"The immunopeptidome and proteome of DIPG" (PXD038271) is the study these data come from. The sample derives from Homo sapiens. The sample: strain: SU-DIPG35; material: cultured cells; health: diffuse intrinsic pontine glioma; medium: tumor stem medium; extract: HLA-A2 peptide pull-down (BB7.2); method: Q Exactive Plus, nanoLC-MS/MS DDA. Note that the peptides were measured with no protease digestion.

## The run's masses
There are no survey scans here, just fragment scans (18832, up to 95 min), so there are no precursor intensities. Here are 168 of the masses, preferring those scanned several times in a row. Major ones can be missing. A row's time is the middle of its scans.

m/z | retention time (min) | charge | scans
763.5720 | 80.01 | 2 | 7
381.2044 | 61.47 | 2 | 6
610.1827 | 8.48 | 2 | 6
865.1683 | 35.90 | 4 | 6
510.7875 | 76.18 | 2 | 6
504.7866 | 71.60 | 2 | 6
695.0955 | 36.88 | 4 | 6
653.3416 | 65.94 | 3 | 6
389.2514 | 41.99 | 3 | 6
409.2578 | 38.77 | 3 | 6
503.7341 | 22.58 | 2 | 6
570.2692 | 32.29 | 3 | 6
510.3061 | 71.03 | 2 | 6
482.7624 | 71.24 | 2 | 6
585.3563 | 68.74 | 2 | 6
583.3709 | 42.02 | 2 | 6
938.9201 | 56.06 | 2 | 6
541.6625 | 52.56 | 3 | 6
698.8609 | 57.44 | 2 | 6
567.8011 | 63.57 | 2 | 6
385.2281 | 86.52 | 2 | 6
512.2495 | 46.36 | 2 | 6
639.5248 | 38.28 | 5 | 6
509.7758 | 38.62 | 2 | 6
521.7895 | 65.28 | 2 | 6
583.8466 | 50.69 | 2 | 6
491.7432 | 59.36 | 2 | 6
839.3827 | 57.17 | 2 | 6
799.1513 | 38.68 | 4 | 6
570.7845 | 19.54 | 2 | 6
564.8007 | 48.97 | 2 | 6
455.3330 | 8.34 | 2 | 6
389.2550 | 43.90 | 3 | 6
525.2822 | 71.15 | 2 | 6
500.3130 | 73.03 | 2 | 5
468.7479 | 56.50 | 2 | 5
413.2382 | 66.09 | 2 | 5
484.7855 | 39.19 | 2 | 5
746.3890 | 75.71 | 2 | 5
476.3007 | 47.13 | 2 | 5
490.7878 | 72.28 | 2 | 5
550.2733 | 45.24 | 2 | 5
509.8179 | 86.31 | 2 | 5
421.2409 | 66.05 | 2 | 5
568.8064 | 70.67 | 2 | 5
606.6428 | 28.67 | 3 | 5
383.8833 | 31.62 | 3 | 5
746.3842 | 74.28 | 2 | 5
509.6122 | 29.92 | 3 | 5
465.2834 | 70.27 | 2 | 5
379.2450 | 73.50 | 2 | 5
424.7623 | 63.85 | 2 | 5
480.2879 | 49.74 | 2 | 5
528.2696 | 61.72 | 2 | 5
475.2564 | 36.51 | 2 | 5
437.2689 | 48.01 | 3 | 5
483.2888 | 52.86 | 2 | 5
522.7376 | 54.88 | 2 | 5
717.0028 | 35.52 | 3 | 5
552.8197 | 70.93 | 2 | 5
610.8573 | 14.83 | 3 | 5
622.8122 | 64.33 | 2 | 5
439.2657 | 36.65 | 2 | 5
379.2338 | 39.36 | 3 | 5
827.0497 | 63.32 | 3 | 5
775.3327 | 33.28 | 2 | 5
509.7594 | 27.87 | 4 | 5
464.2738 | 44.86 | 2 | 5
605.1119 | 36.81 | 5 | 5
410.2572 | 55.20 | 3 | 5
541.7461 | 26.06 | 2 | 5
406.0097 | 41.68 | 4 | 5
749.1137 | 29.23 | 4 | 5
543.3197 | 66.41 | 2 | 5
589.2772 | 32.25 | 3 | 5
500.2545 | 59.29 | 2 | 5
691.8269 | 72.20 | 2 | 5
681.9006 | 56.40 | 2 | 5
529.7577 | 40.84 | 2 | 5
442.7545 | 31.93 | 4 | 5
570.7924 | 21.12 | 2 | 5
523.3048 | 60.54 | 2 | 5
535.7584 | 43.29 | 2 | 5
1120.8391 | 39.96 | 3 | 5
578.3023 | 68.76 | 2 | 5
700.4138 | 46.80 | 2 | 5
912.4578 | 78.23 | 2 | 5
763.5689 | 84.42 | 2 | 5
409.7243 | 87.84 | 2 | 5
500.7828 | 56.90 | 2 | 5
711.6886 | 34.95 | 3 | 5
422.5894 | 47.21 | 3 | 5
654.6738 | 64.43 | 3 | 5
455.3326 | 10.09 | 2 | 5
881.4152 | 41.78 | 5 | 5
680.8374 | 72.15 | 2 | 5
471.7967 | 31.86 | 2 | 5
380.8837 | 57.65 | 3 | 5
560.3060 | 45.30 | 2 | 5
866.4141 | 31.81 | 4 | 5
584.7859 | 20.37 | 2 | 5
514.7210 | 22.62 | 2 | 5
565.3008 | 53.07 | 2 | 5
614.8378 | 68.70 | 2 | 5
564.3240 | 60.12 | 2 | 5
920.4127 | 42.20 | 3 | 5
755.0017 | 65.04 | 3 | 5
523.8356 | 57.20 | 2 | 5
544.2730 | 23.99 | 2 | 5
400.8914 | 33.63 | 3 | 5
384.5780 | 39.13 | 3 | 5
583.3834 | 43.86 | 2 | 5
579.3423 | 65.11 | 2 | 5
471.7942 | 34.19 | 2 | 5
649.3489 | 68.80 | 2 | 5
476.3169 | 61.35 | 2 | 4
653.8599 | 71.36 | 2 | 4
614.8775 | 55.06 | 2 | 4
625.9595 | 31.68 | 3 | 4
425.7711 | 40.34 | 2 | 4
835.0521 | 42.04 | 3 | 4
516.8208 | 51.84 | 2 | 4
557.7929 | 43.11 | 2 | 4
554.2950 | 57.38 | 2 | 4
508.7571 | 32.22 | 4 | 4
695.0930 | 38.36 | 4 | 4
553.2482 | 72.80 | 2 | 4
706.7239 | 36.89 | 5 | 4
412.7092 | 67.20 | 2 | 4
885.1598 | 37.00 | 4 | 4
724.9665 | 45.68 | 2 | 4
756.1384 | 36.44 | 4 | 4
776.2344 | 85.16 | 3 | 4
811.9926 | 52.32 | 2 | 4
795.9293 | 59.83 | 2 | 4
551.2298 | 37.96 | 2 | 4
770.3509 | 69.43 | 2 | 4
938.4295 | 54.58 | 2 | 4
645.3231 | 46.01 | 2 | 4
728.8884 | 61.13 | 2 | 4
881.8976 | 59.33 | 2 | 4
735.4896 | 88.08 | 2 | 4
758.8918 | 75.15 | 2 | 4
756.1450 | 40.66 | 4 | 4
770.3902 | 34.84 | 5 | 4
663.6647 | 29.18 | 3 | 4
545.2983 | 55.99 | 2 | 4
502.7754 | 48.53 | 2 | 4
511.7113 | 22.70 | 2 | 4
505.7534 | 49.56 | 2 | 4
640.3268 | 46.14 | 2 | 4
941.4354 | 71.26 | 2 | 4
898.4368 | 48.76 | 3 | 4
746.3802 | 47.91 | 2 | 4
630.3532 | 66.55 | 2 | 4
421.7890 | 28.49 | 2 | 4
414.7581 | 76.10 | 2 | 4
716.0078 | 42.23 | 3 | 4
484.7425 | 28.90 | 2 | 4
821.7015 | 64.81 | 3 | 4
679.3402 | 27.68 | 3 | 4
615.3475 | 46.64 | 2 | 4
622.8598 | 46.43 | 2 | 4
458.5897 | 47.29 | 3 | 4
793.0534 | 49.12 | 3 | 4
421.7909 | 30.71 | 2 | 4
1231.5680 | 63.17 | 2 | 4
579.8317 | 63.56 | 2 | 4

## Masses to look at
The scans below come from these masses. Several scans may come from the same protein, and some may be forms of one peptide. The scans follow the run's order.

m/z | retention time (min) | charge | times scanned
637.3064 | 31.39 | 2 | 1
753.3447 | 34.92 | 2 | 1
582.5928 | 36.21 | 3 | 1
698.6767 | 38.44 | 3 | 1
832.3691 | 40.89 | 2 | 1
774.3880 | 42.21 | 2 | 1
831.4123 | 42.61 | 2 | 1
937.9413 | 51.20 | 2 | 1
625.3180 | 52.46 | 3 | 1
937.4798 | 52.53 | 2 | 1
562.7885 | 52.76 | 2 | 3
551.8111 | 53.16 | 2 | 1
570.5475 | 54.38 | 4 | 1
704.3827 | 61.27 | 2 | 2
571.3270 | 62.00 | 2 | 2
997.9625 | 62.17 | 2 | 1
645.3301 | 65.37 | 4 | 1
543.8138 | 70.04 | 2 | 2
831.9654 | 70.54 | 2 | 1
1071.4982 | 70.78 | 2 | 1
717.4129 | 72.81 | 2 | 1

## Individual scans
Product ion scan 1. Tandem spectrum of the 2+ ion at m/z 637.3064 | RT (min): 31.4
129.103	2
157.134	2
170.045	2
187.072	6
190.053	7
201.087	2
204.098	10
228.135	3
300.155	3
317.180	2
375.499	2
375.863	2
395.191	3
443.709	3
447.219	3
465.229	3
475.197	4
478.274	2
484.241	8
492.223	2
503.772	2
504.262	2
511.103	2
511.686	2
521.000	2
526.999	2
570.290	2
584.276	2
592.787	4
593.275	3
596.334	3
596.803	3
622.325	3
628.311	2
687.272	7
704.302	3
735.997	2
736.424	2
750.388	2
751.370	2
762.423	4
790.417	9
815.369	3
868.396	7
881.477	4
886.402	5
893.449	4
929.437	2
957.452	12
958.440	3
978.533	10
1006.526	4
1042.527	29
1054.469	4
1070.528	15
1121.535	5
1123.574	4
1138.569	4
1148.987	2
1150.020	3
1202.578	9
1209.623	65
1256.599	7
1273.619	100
Proposed peptide: (ac)-M(ox)ERPDKAALNA (99%)
Source protein: Vacuolar ATPase assembly integral membrane protein VMA21 (VMA21, Q3ZAQ7)
Peaks accounted for:
m/z 1273.619: precursor
m/z 1042.527: a9
m/z 1070.528: b9
m/z 957.452: b8
m/z 204.098: y2
m/z 190.053: b1
m/z 687.272: b5
m/z 868.396: b7-H2O
m/z 187.072: y2-NH3
m/z 886.402: b7
m/z 475.197: b3
m/z 893.449: b8-CH4SO
m/z 592.787: b10 2+
m/z 1006.526: b9-CH4SO
m/z 815.369: b6
m/z 300.155: y3-NH3
m/z 443.709: b7 2+
m/z 317.180: y3
m/z 751.370: b6-CH4SO
m/z 478.274: y9 2+
m/z 584.276: b10-NH3 2+
m/z 628.311: precursor-H2O 2+

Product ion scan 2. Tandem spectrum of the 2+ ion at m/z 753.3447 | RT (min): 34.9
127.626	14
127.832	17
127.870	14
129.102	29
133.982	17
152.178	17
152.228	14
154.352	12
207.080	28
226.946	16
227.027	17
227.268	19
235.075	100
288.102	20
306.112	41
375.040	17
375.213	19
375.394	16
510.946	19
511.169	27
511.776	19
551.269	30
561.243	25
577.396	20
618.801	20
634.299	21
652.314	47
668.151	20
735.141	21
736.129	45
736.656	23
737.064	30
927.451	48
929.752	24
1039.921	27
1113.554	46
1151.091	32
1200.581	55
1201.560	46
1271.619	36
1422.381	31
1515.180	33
Proposed peptide: M(ox)SASSVFQTTDTKS (90%)
Source protein: Short coiled-coil protein (SCOC, Q9UIL1)
Peaks accounted for:
m/z 235.075: b2
m/z 1200.581: y11
m/z 927.451: y8
m/z 652.314: y6
m/z 1113.554: y10
m/z 306.112: b3
m/z 1271.619: y12
m/z 551.269: y5
m/z 207.080: a2
m/z 561.243: b6-H2O
m/z 634.299: y6-H2O
m/z 288.102: b3-H2O

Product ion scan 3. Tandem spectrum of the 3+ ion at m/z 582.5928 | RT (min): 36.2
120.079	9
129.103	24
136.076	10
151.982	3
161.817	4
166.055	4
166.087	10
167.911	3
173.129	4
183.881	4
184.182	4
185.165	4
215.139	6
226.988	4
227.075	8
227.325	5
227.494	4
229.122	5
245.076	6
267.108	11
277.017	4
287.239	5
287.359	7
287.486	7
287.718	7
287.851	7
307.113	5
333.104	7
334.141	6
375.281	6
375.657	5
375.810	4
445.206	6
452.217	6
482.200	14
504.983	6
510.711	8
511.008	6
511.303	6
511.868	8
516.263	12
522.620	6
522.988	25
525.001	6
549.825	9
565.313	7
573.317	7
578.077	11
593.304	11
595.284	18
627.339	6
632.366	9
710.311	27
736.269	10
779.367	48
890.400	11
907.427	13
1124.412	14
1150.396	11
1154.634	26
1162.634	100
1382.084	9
Proposed peptide: HEASGLDEQGEAREAF (99%)
Source protein: Cell adhesion molecule 4 (CADM4, Q8NFZ8)
Peaks accounted for:
m/z 779.367: y7
m/z 710.311: b7
m/z 595.284: b6
m/z 482.200: b5
m/z 907.427: y8
m/z 593.304: y5
m/z 890.400: y8-NH3
m/z 267.108: b2
m/z 166.087: y1
m/z 120.079: immonium F

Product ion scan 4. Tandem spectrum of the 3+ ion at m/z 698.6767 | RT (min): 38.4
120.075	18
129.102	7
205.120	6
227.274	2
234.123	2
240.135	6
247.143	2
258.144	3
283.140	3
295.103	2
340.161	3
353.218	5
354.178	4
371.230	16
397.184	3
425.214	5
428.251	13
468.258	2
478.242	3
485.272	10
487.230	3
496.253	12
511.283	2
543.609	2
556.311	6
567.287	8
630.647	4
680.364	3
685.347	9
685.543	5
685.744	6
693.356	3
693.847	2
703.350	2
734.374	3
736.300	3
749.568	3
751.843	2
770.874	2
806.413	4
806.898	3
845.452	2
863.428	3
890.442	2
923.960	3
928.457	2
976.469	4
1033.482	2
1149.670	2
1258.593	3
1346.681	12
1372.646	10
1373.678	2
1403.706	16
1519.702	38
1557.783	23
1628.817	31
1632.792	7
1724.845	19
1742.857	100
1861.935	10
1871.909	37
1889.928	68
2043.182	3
Proposed peptide: EKLPGQGVHSQGQGPGANFVS (90%)
Source protein: Golgi apparatus protein 1 (GLG1, Q92896)
Peaks accounted for:
m/z 1742.857: b18
m/z 1889.928: b19
m/z 1871.909: b19-H2O
m/z 1628.817: b17
m/z 1557.783: b16
m/z 1724.845: b18-H2O
m/z 1403.706: b14
m/z 371.230: b3
m/z 1346.681: b13
m/z 1861.935: a19
m/z 240.135: b2-H2O
m/z 205.120: y2
m/z 353.218: b3-H2O
m/z 693.356: b7-NH3
m/z 258.144: b2
m/z 283.140: int(PGQ)
m/z 340.161: int(PGQG)
m/z 487.230: int(PGANF)
m/z 863.428: b18-NH3 2+
m/z 693.847: b14-NH3 2+
m/z 247.143: int(FV)
m/z 770.874: b16-NH3 2+

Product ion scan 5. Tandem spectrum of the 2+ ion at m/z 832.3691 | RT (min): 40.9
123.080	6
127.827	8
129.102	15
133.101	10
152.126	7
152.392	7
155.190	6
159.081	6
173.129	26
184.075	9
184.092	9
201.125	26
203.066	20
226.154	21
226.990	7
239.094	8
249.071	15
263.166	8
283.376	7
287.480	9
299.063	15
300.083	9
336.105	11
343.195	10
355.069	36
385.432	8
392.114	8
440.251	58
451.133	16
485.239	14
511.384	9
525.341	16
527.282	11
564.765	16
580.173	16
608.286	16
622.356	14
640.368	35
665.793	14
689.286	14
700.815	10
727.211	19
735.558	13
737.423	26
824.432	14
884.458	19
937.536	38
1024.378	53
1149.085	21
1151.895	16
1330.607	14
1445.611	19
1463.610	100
Proposed peptide: LSPKVDPSLM(ox)EDSDD (99%)
Source protein: Protein RER1 (RER1, O15258)
Peaks accounted for:
m/z 1463.610: y13
m/z 440.251: int(PKVD)
m/z 1024.378: y9
m/z 937.536: b9
m/z 640.368: b6
m/z 173.129: a2
m/z 737.423: b7
m/z 201.125: b2
m/z 226.154: int(PK)
m/z 203.066: int(DS)
m/z 727.211: y6
m/z 1445.611: y13-H2O
m/z 525.341: b5
m/z 580.173: y5
m/z 451.133: y4
m/z 249.071: y2
m/z 622.356: b6-H2O
m/z 689.286: int(PSLM(ox)ED)
m/z 336.105: y3
m/z 343.195: int(KVD)
m/z 392.114: int(M(ox)ED)

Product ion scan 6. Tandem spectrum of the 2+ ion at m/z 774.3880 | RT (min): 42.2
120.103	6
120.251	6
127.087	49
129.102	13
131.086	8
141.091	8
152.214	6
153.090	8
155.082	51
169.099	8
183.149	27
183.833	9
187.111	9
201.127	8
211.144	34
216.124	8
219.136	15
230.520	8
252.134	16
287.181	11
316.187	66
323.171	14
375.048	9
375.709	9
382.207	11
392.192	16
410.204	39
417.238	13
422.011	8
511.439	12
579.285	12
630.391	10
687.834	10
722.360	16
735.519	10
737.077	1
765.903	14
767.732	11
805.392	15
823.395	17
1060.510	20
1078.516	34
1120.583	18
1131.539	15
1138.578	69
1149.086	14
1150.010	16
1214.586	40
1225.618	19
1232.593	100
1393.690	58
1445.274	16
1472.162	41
Proposed peptide: GPPASPSLSHEATPLS (99%)
Source protein: MAP/microtubule affinity-regulating kinase 3 (MARK3, P27448)
Peaks accounted for:
m/z 1232.593: b13
m/z 1138.578: y11
m/z 316.187: y3
m/z 1393.690: y14
m/z 155.082: b2
m/z 127.087: a2
m/z 1214.586: b13-H2O
m/z 410.204: b5
m/z 211.144: int(PL)
m/z 183.149: int(PL-CO)
m/z 1060.510: b11
m/z 1225.618: y12
m/z 823.395: y8-H2O
m/z 252.134: b3
m/z 392.192: b5-H2O
m/z 1131.539: b12
m/z 219.136: y2
m/z 323.171: b4
m/z 417.238: y4
m/z 382.207: a5
m/z 201.127: y2-H2O
m/z 169.099: int(PA)

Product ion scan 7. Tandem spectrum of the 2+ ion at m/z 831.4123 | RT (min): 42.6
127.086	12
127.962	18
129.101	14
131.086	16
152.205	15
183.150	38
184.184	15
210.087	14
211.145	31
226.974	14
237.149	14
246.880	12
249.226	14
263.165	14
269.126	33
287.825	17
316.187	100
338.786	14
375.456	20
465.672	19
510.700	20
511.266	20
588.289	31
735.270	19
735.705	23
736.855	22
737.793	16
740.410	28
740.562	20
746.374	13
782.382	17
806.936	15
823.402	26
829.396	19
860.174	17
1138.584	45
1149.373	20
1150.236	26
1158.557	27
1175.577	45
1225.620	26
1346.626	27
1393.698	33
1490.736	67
Against scan 6, the neutral mass is about 114.05 Da heavier. Recurring here: scan 6's y3, y11, y12 and y14. Shifted by that mass: scan 6's b2 to 269.126 (b3 here), b13 to 1346.626 (b14 here).
Proposed peptide: NGPPASPSLSHEATPLS (90%)
Source protein: MAP/microtubule affinity-regulating kinase 3 (MARK3, P27448)
Peaks accounted for:
m/z 316.187: y3
m/z 1490.736: y15
m/z 1138.584: y11
m/z 269.126: b3
m/z 1393.698: y14
m/z 1346.626: b14
m/z 1225.620: y12
m/z 823.402: y8-H2O

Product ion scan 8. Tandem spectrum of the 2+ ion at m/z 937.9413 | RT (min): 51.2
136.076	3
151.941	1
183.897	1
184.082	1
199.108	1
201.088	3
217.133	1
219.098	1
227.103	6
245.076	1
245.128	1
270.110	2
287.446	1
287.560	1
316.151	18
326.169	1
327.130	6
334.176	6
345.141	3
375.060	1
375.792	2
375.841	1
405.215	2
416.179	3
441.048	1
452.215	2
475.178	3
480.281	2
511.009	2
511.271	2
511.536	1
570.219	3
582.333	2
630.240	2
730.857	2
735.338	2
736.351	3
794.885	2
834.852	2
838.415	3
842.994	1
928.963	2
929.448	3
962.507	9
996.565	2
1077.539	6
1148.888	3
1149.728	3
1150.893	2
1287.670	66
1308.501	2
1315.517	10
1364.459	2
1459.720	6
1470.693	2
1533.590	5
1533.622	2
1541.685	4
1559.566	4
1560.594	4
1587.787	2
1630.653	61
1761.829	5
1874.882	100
Proposed peptide: (ac)-ASSGAGDPLDSKRGEAPFA (99%)
Source protein: Cytochrome c oxidase assembly factor 3 homolog, mitochondrial (COA3, Q9Y2R0)
Peaks accounted for:
m/z 1874.882: precursor
m/z 1287.670: y12
m/z 316.151: int(LDS)
m/z 962.507: y9
m/z 327.130: b4-H2O
m/z 1459.720: y14
m/z 1077.539: y10
m/z 334.176: y3
m/z 1761.829: y18
m/z 345.141: b4
m/z 201.088: b2
m/z 416.179: b5
m/z 929.448: precursor-NH3 2+
m/z 570.219: b7-H2O
m/z 1587.787: y16
m/z 1470.693: b15
m/z 270.110: b3-H2O
m/z 405.215: y4

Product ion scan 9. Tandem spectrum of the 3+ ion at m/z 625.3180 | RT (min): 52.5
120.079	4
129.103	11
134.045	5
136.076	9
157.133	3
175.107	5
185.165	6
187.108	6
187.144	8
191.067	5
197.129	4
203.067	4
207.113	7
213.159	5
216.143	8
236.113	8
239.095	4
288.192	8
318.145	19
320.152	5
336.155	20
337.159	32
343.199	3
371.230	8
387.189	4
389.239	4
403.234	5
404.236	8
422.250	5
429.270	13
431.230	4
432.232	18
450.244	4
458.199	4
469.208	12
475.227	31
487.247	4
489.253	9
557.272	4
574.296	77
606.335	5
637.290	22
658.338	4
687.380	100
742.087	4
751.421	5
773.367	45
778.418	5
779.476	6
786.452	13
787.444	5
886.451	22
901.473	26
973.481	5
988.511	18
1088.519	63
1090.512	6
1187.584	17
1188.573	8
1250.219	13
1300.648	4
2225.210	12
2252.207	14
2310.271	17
Proposed peptide: KLEGTEDLSDVLVRQGD (99%)
Source protein: Condensin complex subunit 2 (NCAPH, Q15003)
Peaks accounted for:
m/z 687.380: y6
m/z 574.296: y5
m/z 1088.519: b10
m/z 773.367: b7
m/z 475.227: y4
m/z 901.473: y8
m/z 886.451: b8
m/z 988.511: y9
m/z 1187.584: b11
m/z 786.452: y7
m/z 371.230: b3
m/z 185.165: int(VL-CO)
m/z 973.481: b9
m/z 778.418: b14 2+
m/z 134.045: y1
m/z 213.159: int(VL)
m/z 191.067: y2
m/z 203.067: int(SD)
m/z 387.189: b7 2+
m/z 1300.648: b12
m/z 487.247: b9 2+
m/z 557.272: y5-NH3
m/z 658.338: b6
m/z 458.199: y4-NH3

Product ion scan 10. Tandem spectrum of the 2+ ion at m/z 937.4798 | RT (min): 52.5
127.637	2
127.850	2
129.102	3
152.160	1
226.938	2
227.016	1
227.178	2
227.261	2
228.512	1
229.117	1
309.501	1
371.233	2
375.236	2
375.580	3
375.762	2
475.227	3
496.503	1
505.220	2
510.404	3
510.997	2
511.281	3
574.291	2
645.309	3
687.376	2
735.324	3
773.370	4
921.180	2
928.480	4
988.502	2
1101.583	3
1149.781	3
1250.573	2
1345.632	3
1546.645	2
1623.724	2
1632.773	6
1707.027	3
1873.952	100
The same neutral mass as scan 9, at another charge and at about the same time. Shared peaks include that scan's b3, b7, y4, y5, y6 and y9.
Proposed peptide: KLEGTEDLSDVLVRQGD (90%)
Source protein: Condensin complex subunit 2 (NCAPH, Q15003)
Peaks accounted for:
m/z 1873.952: precursor
m/z 1632.773: y15
m/z 773.370: b7
m/z 928.480: precursor-H2O 2+
m/z 1101.583: y10
m/z 475.227: y4
m/z 511.281: b5-H2O
m/z 687.376: y6
m/z 988.502: y9
m/z 574.291: y5
m/z 371.233: b3

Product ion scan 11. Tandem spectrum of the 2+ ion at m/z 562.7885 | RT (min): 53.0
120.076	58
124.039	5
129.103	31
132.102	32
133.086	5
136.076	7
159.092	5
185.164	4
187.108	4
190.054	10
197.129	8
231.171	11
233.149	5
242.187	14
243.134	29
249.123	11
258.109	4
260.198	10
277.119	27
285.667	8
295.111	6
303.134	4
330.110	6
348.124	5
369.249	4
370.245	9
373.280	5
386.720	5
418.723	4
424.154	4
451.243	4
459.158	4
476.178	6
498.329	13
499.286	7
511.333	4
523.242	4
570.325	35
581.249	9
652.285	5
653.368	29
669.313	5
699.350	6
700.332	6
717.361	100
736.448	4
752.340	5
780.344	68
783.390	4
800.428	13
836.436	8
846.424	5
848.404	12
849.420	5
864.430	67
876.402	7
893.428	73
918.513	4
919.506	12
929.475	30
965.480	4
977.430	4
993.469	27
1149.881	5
Proposed peptide: KLQEAM(ox)FEL (99%)
Source protein: Ephexin-1 (NGEF, Q8N5V2)
Peaks accounted for:
m/z 717.361: b6
m/z 864.430: b7
m/z 570.325: b5
m/z 132.102: y1
m/z 929.475: b8-CH4SO
m/z 243.134: y2-H2O
m/z 993.469: b8
m/z 242.187: b2
m/z 800.428: b7-CH4SO
m/z 370.245: b3
m/z 285.667: b5 2+
m/z 836.436: a7
m/z 499.286: b4
m/z 700.332: b6-NH3
m/z 476.178: int(QEAM(ox))
m/z 699.350: b6-H2O
m/z 330.110: int(EAM(ox)-H2O)
m/z 348.124: int(EAM(ox))
m/z 846.424: b7-H2O
m/z 424.154: int(M(ox)FE)
m/z 965.480: a8

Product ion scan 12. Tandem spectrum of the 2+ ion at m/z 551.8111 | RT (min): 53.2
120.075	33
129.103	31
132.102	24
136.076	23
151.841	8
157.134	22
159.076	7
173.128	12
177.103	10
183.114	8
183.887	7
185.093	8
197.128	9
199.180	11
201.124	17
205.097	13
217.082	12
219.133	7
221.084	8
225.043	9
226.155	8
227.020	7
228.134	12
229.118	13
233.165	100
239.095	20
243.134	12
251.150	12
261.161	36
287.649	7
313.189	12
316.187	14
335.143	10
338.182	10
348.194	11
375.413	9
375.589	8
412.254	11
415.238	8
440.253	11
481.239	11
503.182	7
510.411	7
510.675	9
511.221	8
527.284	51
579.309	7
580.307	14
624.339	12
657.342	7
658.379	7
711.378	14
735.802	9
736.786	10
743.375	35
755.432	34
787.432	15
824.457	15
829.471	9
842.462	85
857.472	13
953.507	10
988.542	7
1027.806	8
Proposed peptide: FLSPKVDPSL (99%)
Source protein: Protein RER1 (RER1, O15258)
Peaks accounted for:
m/z 233.165: a2
m/z 842.462: y8
m/z 261.161: b2
m/z 755.432: y7
m/z 132.102: y1
m/z 201.124: y2-H2O
m/z 824.457: y8-H2O
m/z 787.432: b7
m/z 316.187: y3
m/z 624.339: int(PKVDPS)
m/z 313.189: int(SPK)
m/z 440.253: int(PKVD)
m/z 412.254: int(SPKV)
m/z 348.194: b3
m/z 953.507: b9-H2O
m/z 219.133: y2
m/z 658.379: y6

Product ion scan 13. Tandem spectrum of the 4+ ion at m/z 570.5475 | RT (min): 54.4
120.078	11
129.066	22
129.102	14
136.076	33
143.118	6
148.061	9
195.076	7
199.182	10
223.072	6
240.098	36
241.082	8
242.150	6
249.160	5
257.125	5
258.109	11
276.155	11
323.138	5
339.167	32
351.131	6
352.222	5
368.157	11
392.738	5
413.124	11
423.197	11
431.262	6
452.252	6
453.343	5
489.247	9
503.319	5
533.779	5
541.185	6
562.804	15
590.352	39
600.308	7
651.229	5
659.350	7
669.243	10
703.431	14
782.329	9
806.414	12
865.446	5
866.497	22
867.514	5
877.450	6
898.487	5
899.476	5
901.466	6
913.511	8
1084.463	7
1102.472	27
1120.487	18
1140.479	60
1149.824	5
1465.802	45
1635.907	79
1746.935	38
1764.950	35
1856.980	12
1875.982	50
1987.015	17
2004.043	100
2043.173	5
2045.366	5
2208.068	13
Proposed peptide: EQQEEGINRLTDYISKVKE (99%)
Source protein: PRA1 family protein 3 (ARL6IP5, O75915)
Peaks accounted for:
m/z 1635.907: y14
m/z 1875.982: y16-H2O
m/z 1465.802: y12
m/z 590.352: y5
m/z 1746.935: y15-H2O
m/z 240.098: b2-H2O
m/z 1764.950: y15
m/z 136.076: immonium Y
m/z 866.497: y7
m/z 703.431: y6
m/z 258.109: b2
m/z 276.155: y2
m/z 368.157: b3-H2O
m/z 148.061: y1
m/z 241.082: b2-NH3
m/z 257.125: int(QQ)
m/z 503.319: y4
m/z 352.222: y6 2+

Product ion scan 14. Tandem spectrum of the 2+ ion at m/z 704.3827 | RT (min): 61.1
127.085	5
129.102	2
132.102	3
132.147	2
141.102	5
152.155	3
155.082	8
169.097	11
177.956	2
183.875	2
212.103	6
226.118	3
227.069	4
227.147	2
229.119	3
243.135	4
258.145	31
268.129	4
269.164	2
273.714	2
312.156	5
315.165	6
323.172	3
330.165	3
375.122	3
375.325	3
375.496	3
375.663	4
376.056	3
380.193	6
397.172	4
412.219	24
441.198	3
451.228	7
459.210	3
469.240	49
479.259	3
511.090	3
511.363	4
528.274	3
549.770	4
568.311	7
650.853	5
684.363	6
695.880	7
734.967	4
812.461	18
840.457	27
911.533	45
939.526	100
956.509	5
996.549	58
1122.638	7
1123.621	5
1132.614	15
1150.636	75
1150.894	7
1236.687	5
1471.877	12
Proposed peptide: (ac)-AATELRGVVGPGPAA (99%)
Source protein: Oxysterol-binding protein 1 (OSBP, P22059)
Peaks accounted for:
m/z 939.526: b9
m/z 1150.636: b12
m/z 996.549: b10
m/z 469.240: y6
m/z 911.533: a9
m/z 258.145: y3
m/z 840.457: b8
m/z 412.219: y5
m/z 812.461: a8
m/z 1132.614: b12-H2O
m/z 169.097: int(PA)
m/z 155.082: int(GP)
m/z 695.880: precursor-NH3 2+
m/z 1122.638: y12
m/z 568.311: y7
m/z 212.103: int(GPG)
m/z 684.363: b6
m/z 315.165: y4
m/z 650.853: b14-H2O 2+
m/z 141.102: int(PA-CO)
m/z 243.135: int(EL)
m/z 397.172: b4-H2O
m/z 268.129: b3-H2O
m/z 323.172: int(PGPA)
m/z 528.274: b5
m/z 226.118: int(GPA)

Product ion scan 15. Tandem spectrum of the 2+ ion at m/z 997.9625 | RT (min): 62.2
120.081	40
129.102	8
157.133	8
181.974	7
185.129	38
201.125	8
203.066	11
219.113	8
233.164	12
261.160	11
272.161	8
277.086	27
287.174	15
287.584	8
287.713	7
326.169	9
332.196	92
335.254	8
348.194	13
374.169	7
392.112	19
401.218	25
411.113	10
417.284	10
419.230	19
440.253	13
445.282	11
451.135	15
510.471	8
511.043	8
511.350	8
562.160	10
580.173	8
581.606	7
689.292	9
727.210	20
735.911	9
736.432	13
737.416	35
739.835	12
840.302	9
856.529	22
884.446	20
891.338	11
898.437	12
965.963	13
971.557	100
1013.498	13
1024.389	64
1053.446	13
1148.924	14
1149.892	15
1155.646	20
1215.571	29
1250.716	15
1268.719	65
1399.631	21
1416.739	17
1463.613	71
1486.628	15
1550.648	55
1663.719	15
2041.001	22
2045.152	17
Against scan 5, this peptide measures about 331.19 Da heavier. Shared peaks include scan 5's y4, y5, y6, y9 and y13. Shifted by that mass: that scan's b5 to 856.529 (b8 here), b6 to 971.557 (b9 here), b9 to 1268.719 (b12 here).
Proposed peptide: IAFLSPKVDPSLM(ox)EDSDD (99%)
Source protein: Protein RER1 (RER1, O15258)
Peaks accounted for:
m/z 971.557: b9
m/z 332.196: b3
m/z 1463.613: y13
m/z 1268.719: b12
m/z 1024.389: y9
m/z 1550.648: y14
m/z 120.081: immonium F
m/z 185.129: b2
m/z 277.086: int(M(ox)E)
m/z 856.529: b8
m/z 1399.631: y13-CH4SO
m/z 1155.646: b11
m/z 727.210: y6
m/z 392.112: int(M(ox)ED)
m/z 419.230: int(AFLS)
m/z 451.135: y4
m/z 1250.716: b12-H2O
m/z 1663.719: y15
m/z 440.253: int(PKVD)
m/z 965.963: precursor-CH4SO 2+
m/z 348.194: int(FLS)
m/z 233.164: int(FL-CO)
m/z 445.282: b4
m/z 261.160: int(FL)
m/z 203.066: int(DS)
m/z 417.284: a4
m/z 562.160: y5-H2O
m/z 840.302: y7
m/z 201.125: int(LS)
m/z 219.113: int(AF)
m/z 580.173: y5
m/z 157.133: a2

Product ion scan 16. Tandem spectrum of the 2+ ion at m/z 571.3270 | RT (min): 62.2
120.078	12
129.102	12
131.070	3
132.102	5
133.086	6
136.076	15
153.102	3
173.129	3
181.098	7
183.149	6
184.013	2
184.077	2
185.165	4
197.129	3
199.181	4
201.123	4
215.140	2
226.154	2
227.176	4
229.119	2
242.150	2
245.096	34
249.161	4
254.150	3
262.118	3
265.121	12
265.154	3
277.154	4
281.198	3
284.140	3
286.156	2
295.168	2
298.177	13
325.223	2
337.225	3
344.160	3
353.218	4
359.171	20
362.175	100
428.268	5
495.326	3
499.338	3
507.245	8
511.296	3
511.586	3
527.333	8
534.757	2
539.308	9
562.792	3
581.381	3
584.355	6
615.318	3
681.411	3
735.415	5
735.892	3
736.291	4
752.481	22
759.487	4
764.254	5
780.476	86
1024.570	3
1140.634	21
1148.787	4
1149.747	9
Proposed peptide: KLWVGPVPM(ox)V (99%)
Source protein: Cytochrome P450 4V2 (CYP4V2, Q6ZWL3)
Peaks accounted for:
m/z 362.175: y3
m/z 780.476: b7
m/z 245.096: int(PM(ox))
m/z 752.481: a7
m/z 298.177: y3-CH4SO
m/z 265.121: y2
m/z 527.333: b4
m/z 584.355: b5
m/z 428.268: b3
m/z 353.218: int(VGPV)
m/z 201.123: y2-CH4SO
m/z 615.318: y6
m/z 197.129: int(PV)
m/z 1024.570: b9
m/z 499.338: a4
m/z 254.150: int(VGP)
m/z 681.411: b6
m/z 286.156: int(WV)

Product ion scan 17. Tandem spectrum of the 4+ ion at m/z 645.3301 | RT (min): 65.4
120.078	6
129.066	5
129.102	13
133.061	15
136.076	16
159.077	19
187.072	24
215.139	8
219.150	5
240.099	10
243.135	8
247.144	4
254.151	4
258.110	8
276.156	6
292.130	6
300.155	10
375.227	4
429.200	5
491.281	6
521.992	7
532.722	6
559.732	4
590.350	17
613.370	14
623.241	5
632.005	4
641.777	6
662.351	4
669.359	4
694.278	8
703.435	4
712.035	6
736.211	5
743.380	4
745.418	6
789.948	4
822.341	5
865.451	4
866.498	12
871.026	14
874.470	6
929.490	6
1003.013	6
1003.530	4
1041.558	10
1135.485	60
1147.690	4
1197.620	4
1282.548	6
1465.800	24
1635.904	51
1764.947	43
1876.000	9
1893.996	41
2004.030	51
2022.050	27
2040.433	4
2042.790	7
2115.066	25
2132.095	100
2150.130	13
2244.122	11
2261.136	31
Compared with scan 13, the neutral mass is about 299.13 Da heavier. Recurring here: that scan's y2, y5, y6, y7, y12, y14 and y15.
Proposed peptide: DALEQQEEGINRLTDYISKVKE (99%)
Source protein: PRA1 family protein 3 (ARL6IP5, O75915)
Peaks accounted for:
m/z 2132.095: y18-H2O
m/z 1635.904: y14
m/z 2004.030: y17-H2O
m/z 1764.947: y15
m/z 1893.996: y16
m/z 2261.136: y19-H2O
m/z 2022.050: y17
m/z 1465.800: y12
m/z 187.072: b2
m/z 159.077: a2
m/z 590.350: y5
m/z 136.076: immonium Y
m/z 2150.130: y18
m/z 866.498: y7
m/z 300.155: b3
m/z 240.099: int(EQ-H2O)
m/z 1876.000: y16-H2O
m/z 215.139: int(LT)
m/z 243.135: int(LE)
m/z 258.110: int(EQ)
m/z 276.156: y2
m/z 874.470: y15-NH3 2+
m/z 1003.013: y17-NH3 2+
m/z 429.200: b4
m/z 375.227: y3
m/z 789.948: y13 2+
m/z 703.435: y6
m/z 632.005: y16 3+

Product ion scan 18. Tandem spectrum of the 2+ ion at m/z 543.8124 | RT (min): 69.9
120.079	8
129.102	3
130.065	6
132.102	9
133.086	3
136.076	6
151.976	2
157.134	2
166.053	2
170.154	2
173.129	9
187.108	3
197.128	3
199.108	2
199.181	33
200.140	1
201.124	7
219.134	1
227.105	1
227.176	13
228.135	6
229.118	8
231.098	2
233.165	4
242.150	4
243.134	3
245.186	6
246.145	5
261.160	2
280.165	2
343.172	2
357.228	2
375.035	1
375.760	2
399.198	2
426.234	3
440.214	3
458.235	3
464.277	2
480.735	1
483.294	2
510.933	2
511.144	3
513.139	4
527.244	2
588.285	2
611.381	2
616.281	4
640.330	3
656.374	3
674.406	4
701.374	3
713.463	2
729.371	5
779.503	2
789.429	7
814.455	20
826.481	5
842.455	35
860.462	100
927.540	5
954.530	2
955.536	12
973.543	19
Proposed peptide: LLADRSWLL (99%)
Source protein: FIGNL1-interacting regulator of recombination and mitosis (FIRRM, Q9NSG2)
Peaks accounted for:
m/z 860.462: y7
m/z 842.455: b7
m/z 199.181: a2
m/z 814.455: a7
m/z 973.543: y8
m/z 227.176: b2
m/z 955.536: b8
m/z 132.102: y1
m/z 789.429: y6
m/z 245.186: y2
m/z 927.540: a8
m/z 674.406: y5
m/z 656.374: b6
m/z 343.172: int(ADR)

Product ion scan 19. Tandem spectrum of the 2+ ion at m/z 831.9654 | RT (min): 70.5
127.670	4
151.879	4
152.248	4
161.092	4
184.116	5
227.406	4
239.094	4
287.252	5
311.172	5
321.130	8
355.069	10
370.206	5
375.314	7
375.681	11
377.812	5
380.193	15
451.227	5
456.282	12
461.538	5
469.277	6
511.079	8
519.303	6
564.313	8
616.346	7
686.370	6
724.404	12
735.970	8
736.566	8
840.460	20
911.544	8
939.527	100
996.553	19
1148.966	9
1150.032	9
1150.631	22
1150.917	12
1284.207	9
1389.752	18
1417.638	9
Relative to scan 14, this peptide measures about 255.17 Da heavier. The peaks in common include that scan's b8, b9, b10 and b12. Shifted by that mass: scan 14's y6 to 724.404 (y9 here).
Proposed peptide: (ac)-AATELRGVVGPGPAAIAA (90%)
Source protein: Oxysterol-binding protein 1 (OSBP, P22059)
Peaks accounted for:
m/z 939.527: b9
m/z 1150.631: b12
m/z 840.460: b8
m/z 996.553: b10
m/z 1389.752: b15
m/z 724.404: y9
m/z 686.370: b15-H2O 2+
m/z 311.172: int(VGPG)
m/z 161.092: y2

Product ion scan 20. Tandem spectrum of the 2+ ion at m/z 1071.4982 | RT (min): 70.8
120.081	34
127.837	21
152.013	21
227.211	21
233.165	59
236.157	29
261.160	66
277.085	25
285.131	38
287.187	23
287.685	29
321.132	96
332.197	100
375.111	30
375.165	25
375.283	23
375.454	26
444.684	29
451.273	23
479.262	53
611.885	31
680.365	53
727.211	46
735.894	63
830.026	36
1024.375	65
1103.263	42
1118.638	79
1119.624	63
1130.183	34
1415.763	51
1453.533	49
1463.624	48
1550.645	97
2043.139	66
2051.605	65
Relative to scan 15, the neutral mass is about 147.07 Da heavier. Recurring here: scan 15's y6, y9, y13 and y14. Shifted by that mass: scan 15's b2 to 332.197 (b3 here), b3 to 479.262 (b4 here), b9 to 1118.638 (b10 here).
Proposed peptide: FIAFLSPKVDPSLM(ox)EDSDD (90%)
Source protein: Protein RER1 (RER1, O15258)
Peaks accounted for:
m/z 332.197: b3
m/z 1550.645: y14
m/z 1118.638: b10
m/z 261.160: b2
m/z 1024.375: y9
m/z 233.165: a2
m/z 479.262: b4
m/z 1463.624: y13
m/z 727.211: y6
m/z 120.081: immonium F
m/z 451.273: a4

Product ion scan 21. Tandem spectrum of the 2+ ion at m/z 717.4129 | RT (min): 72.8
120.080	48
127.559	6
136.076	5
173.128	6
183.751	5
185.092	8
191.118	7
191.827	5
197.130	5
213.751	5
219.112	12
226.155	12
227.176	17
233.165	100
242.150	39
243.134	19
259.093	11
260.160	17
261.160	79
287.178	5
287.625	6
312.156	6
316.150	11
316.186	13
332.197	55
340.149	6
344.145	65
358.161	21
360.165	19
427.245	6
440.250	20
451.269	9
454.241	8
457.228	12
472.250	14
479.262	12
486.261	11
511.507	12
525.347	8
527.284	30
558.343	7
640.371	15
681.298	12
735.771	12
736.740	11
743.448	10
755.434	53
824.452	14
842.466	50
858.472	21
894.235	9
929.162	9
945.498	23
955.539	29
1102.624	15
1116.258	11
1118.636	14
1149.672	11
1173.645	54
Relative to scan 12, the neutral mass is about 331.20 Da heavier. Shared peaks include that scan's b2, y3, y7 and y8. Moved by the same mass: scan 12's b7 to 1118.636 (b10 here).
Proposed peptide: FIAFLSPKVDPSL (99%)
Source protein: Protein RER1 (RER1, O15258)
Peaks accounted for:
m/z 233.165: a2
m/z 261.160: b2
m/z 332.197: b3
m/z 1173.645: y11
m/z 755.434: y7
m/z 842.466: y8
m/z 120.080: immonium F
m/z 955.539: y9
m/z 440.250: int(PKVD)
m/z 1102.624: y10
m/z 640.371: y6-H2O
m/z 1118.636: b10
m/z 824.452: y8-H2O
m/z 316.186: y3
m/z 479.262: b4
m/z 219.112: int(AF)
m/z 226.155: int(PK)
m/z 451.269: a4
m/z 185.092: int(SP)
m/z 191.118: int(AF-CO)
m/z 312.156: int(VDP)

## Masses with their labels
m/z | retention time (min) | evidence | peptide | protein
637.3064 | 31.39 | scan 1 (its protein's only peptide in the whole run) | (ac)-M(ox)ERPDKAALNA | VMA21 (rests on one peptide)
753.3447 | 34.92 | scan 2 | M(ox)SASSVFQTTDTKS | SCOC
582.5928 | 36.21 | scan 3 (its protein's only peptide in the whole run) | HEASGLDEQGEAREAF | CADM4 (rests on one peptide)
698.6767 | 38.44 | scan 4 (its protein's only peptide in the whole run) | EKLPGQGVHSQGQGPGANFVS | GLG1 (rests on one peptide)
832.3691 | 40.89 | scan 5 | LSPKVDPSLM(ox)EDSDD | RER1
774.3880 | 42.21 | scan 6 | GPPASPSLSHEATPLS | MARK3
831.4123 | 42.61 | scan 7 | NGPPASPSLSHEATPLS | MARK3
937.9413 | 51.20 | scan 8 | (ac)-ASSGAGDPLDSKRGEAPFA | COA3
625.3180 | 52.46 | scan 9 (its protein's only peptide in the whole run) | KLEGTEDLSDVLVRQGD | NCAPH (rests on one peptide)
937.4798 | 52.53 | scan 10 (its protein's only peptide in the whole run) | KLEGTEDLSDVLVRQGD | NCAPH (rests on one peptide)
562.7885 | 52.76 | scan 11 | KLQEAM(ox)FEL | NGEF
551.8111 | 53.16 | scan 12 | FLSPKVDPSL | RER1
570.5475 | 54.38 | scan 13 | EQQEEGINRLTDYISKVKE | ARL6IP5
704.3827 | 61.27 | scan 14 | (ac)-AATELRGVVGPGPAA | OSBP
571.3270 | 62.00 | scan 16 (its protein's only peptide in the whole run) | KLWVGPVPM(ox)V | CYP4V2 (rests on one peptide)
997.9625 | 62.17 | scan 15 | IAFLSPKVDPSLM(ox)EDSDD | RER1
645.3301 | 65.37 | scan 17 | DALEQQEEGINRLTDYISKVKE | ARL6IP5
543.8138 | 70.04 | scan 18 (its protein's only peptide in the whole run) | LLADRSWLL | FIRRM (rests on one peptide)
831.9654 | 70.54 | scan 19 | (ac)-AATELRGVVGPGPAAIAA | OSBP
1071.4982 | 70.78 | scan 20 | FIAFLSPKVDPSLM(ox)EDSDD | RER1
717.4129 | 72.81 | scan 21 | FIAFLSPKVDPSL | RER1

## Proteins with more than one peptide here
- Scans 5, 12, 15, 20 and 21: 5 peptides of Protein RER1 (RER1, O15258). These scans cover residues 79-97 of its 196 residues.
- Scans 6 and 7: 2 peptides of MAP/microtubule affinity-regulating kinase 3 (MARK3, P27448). These scans cover residues 578-594 of its 753 residues.
- Scans 13 and 17: 2 peptides of PRA1 family protein 3 (ARL6IP5, O75915). These scans cover residues 167-188 of its 188 residues.
- Scans 14 and 19: 2 peptides of Oxysterol-binding protein 1 (OSBP, P22059). These scans cover residues 2-19 of its 807 residues.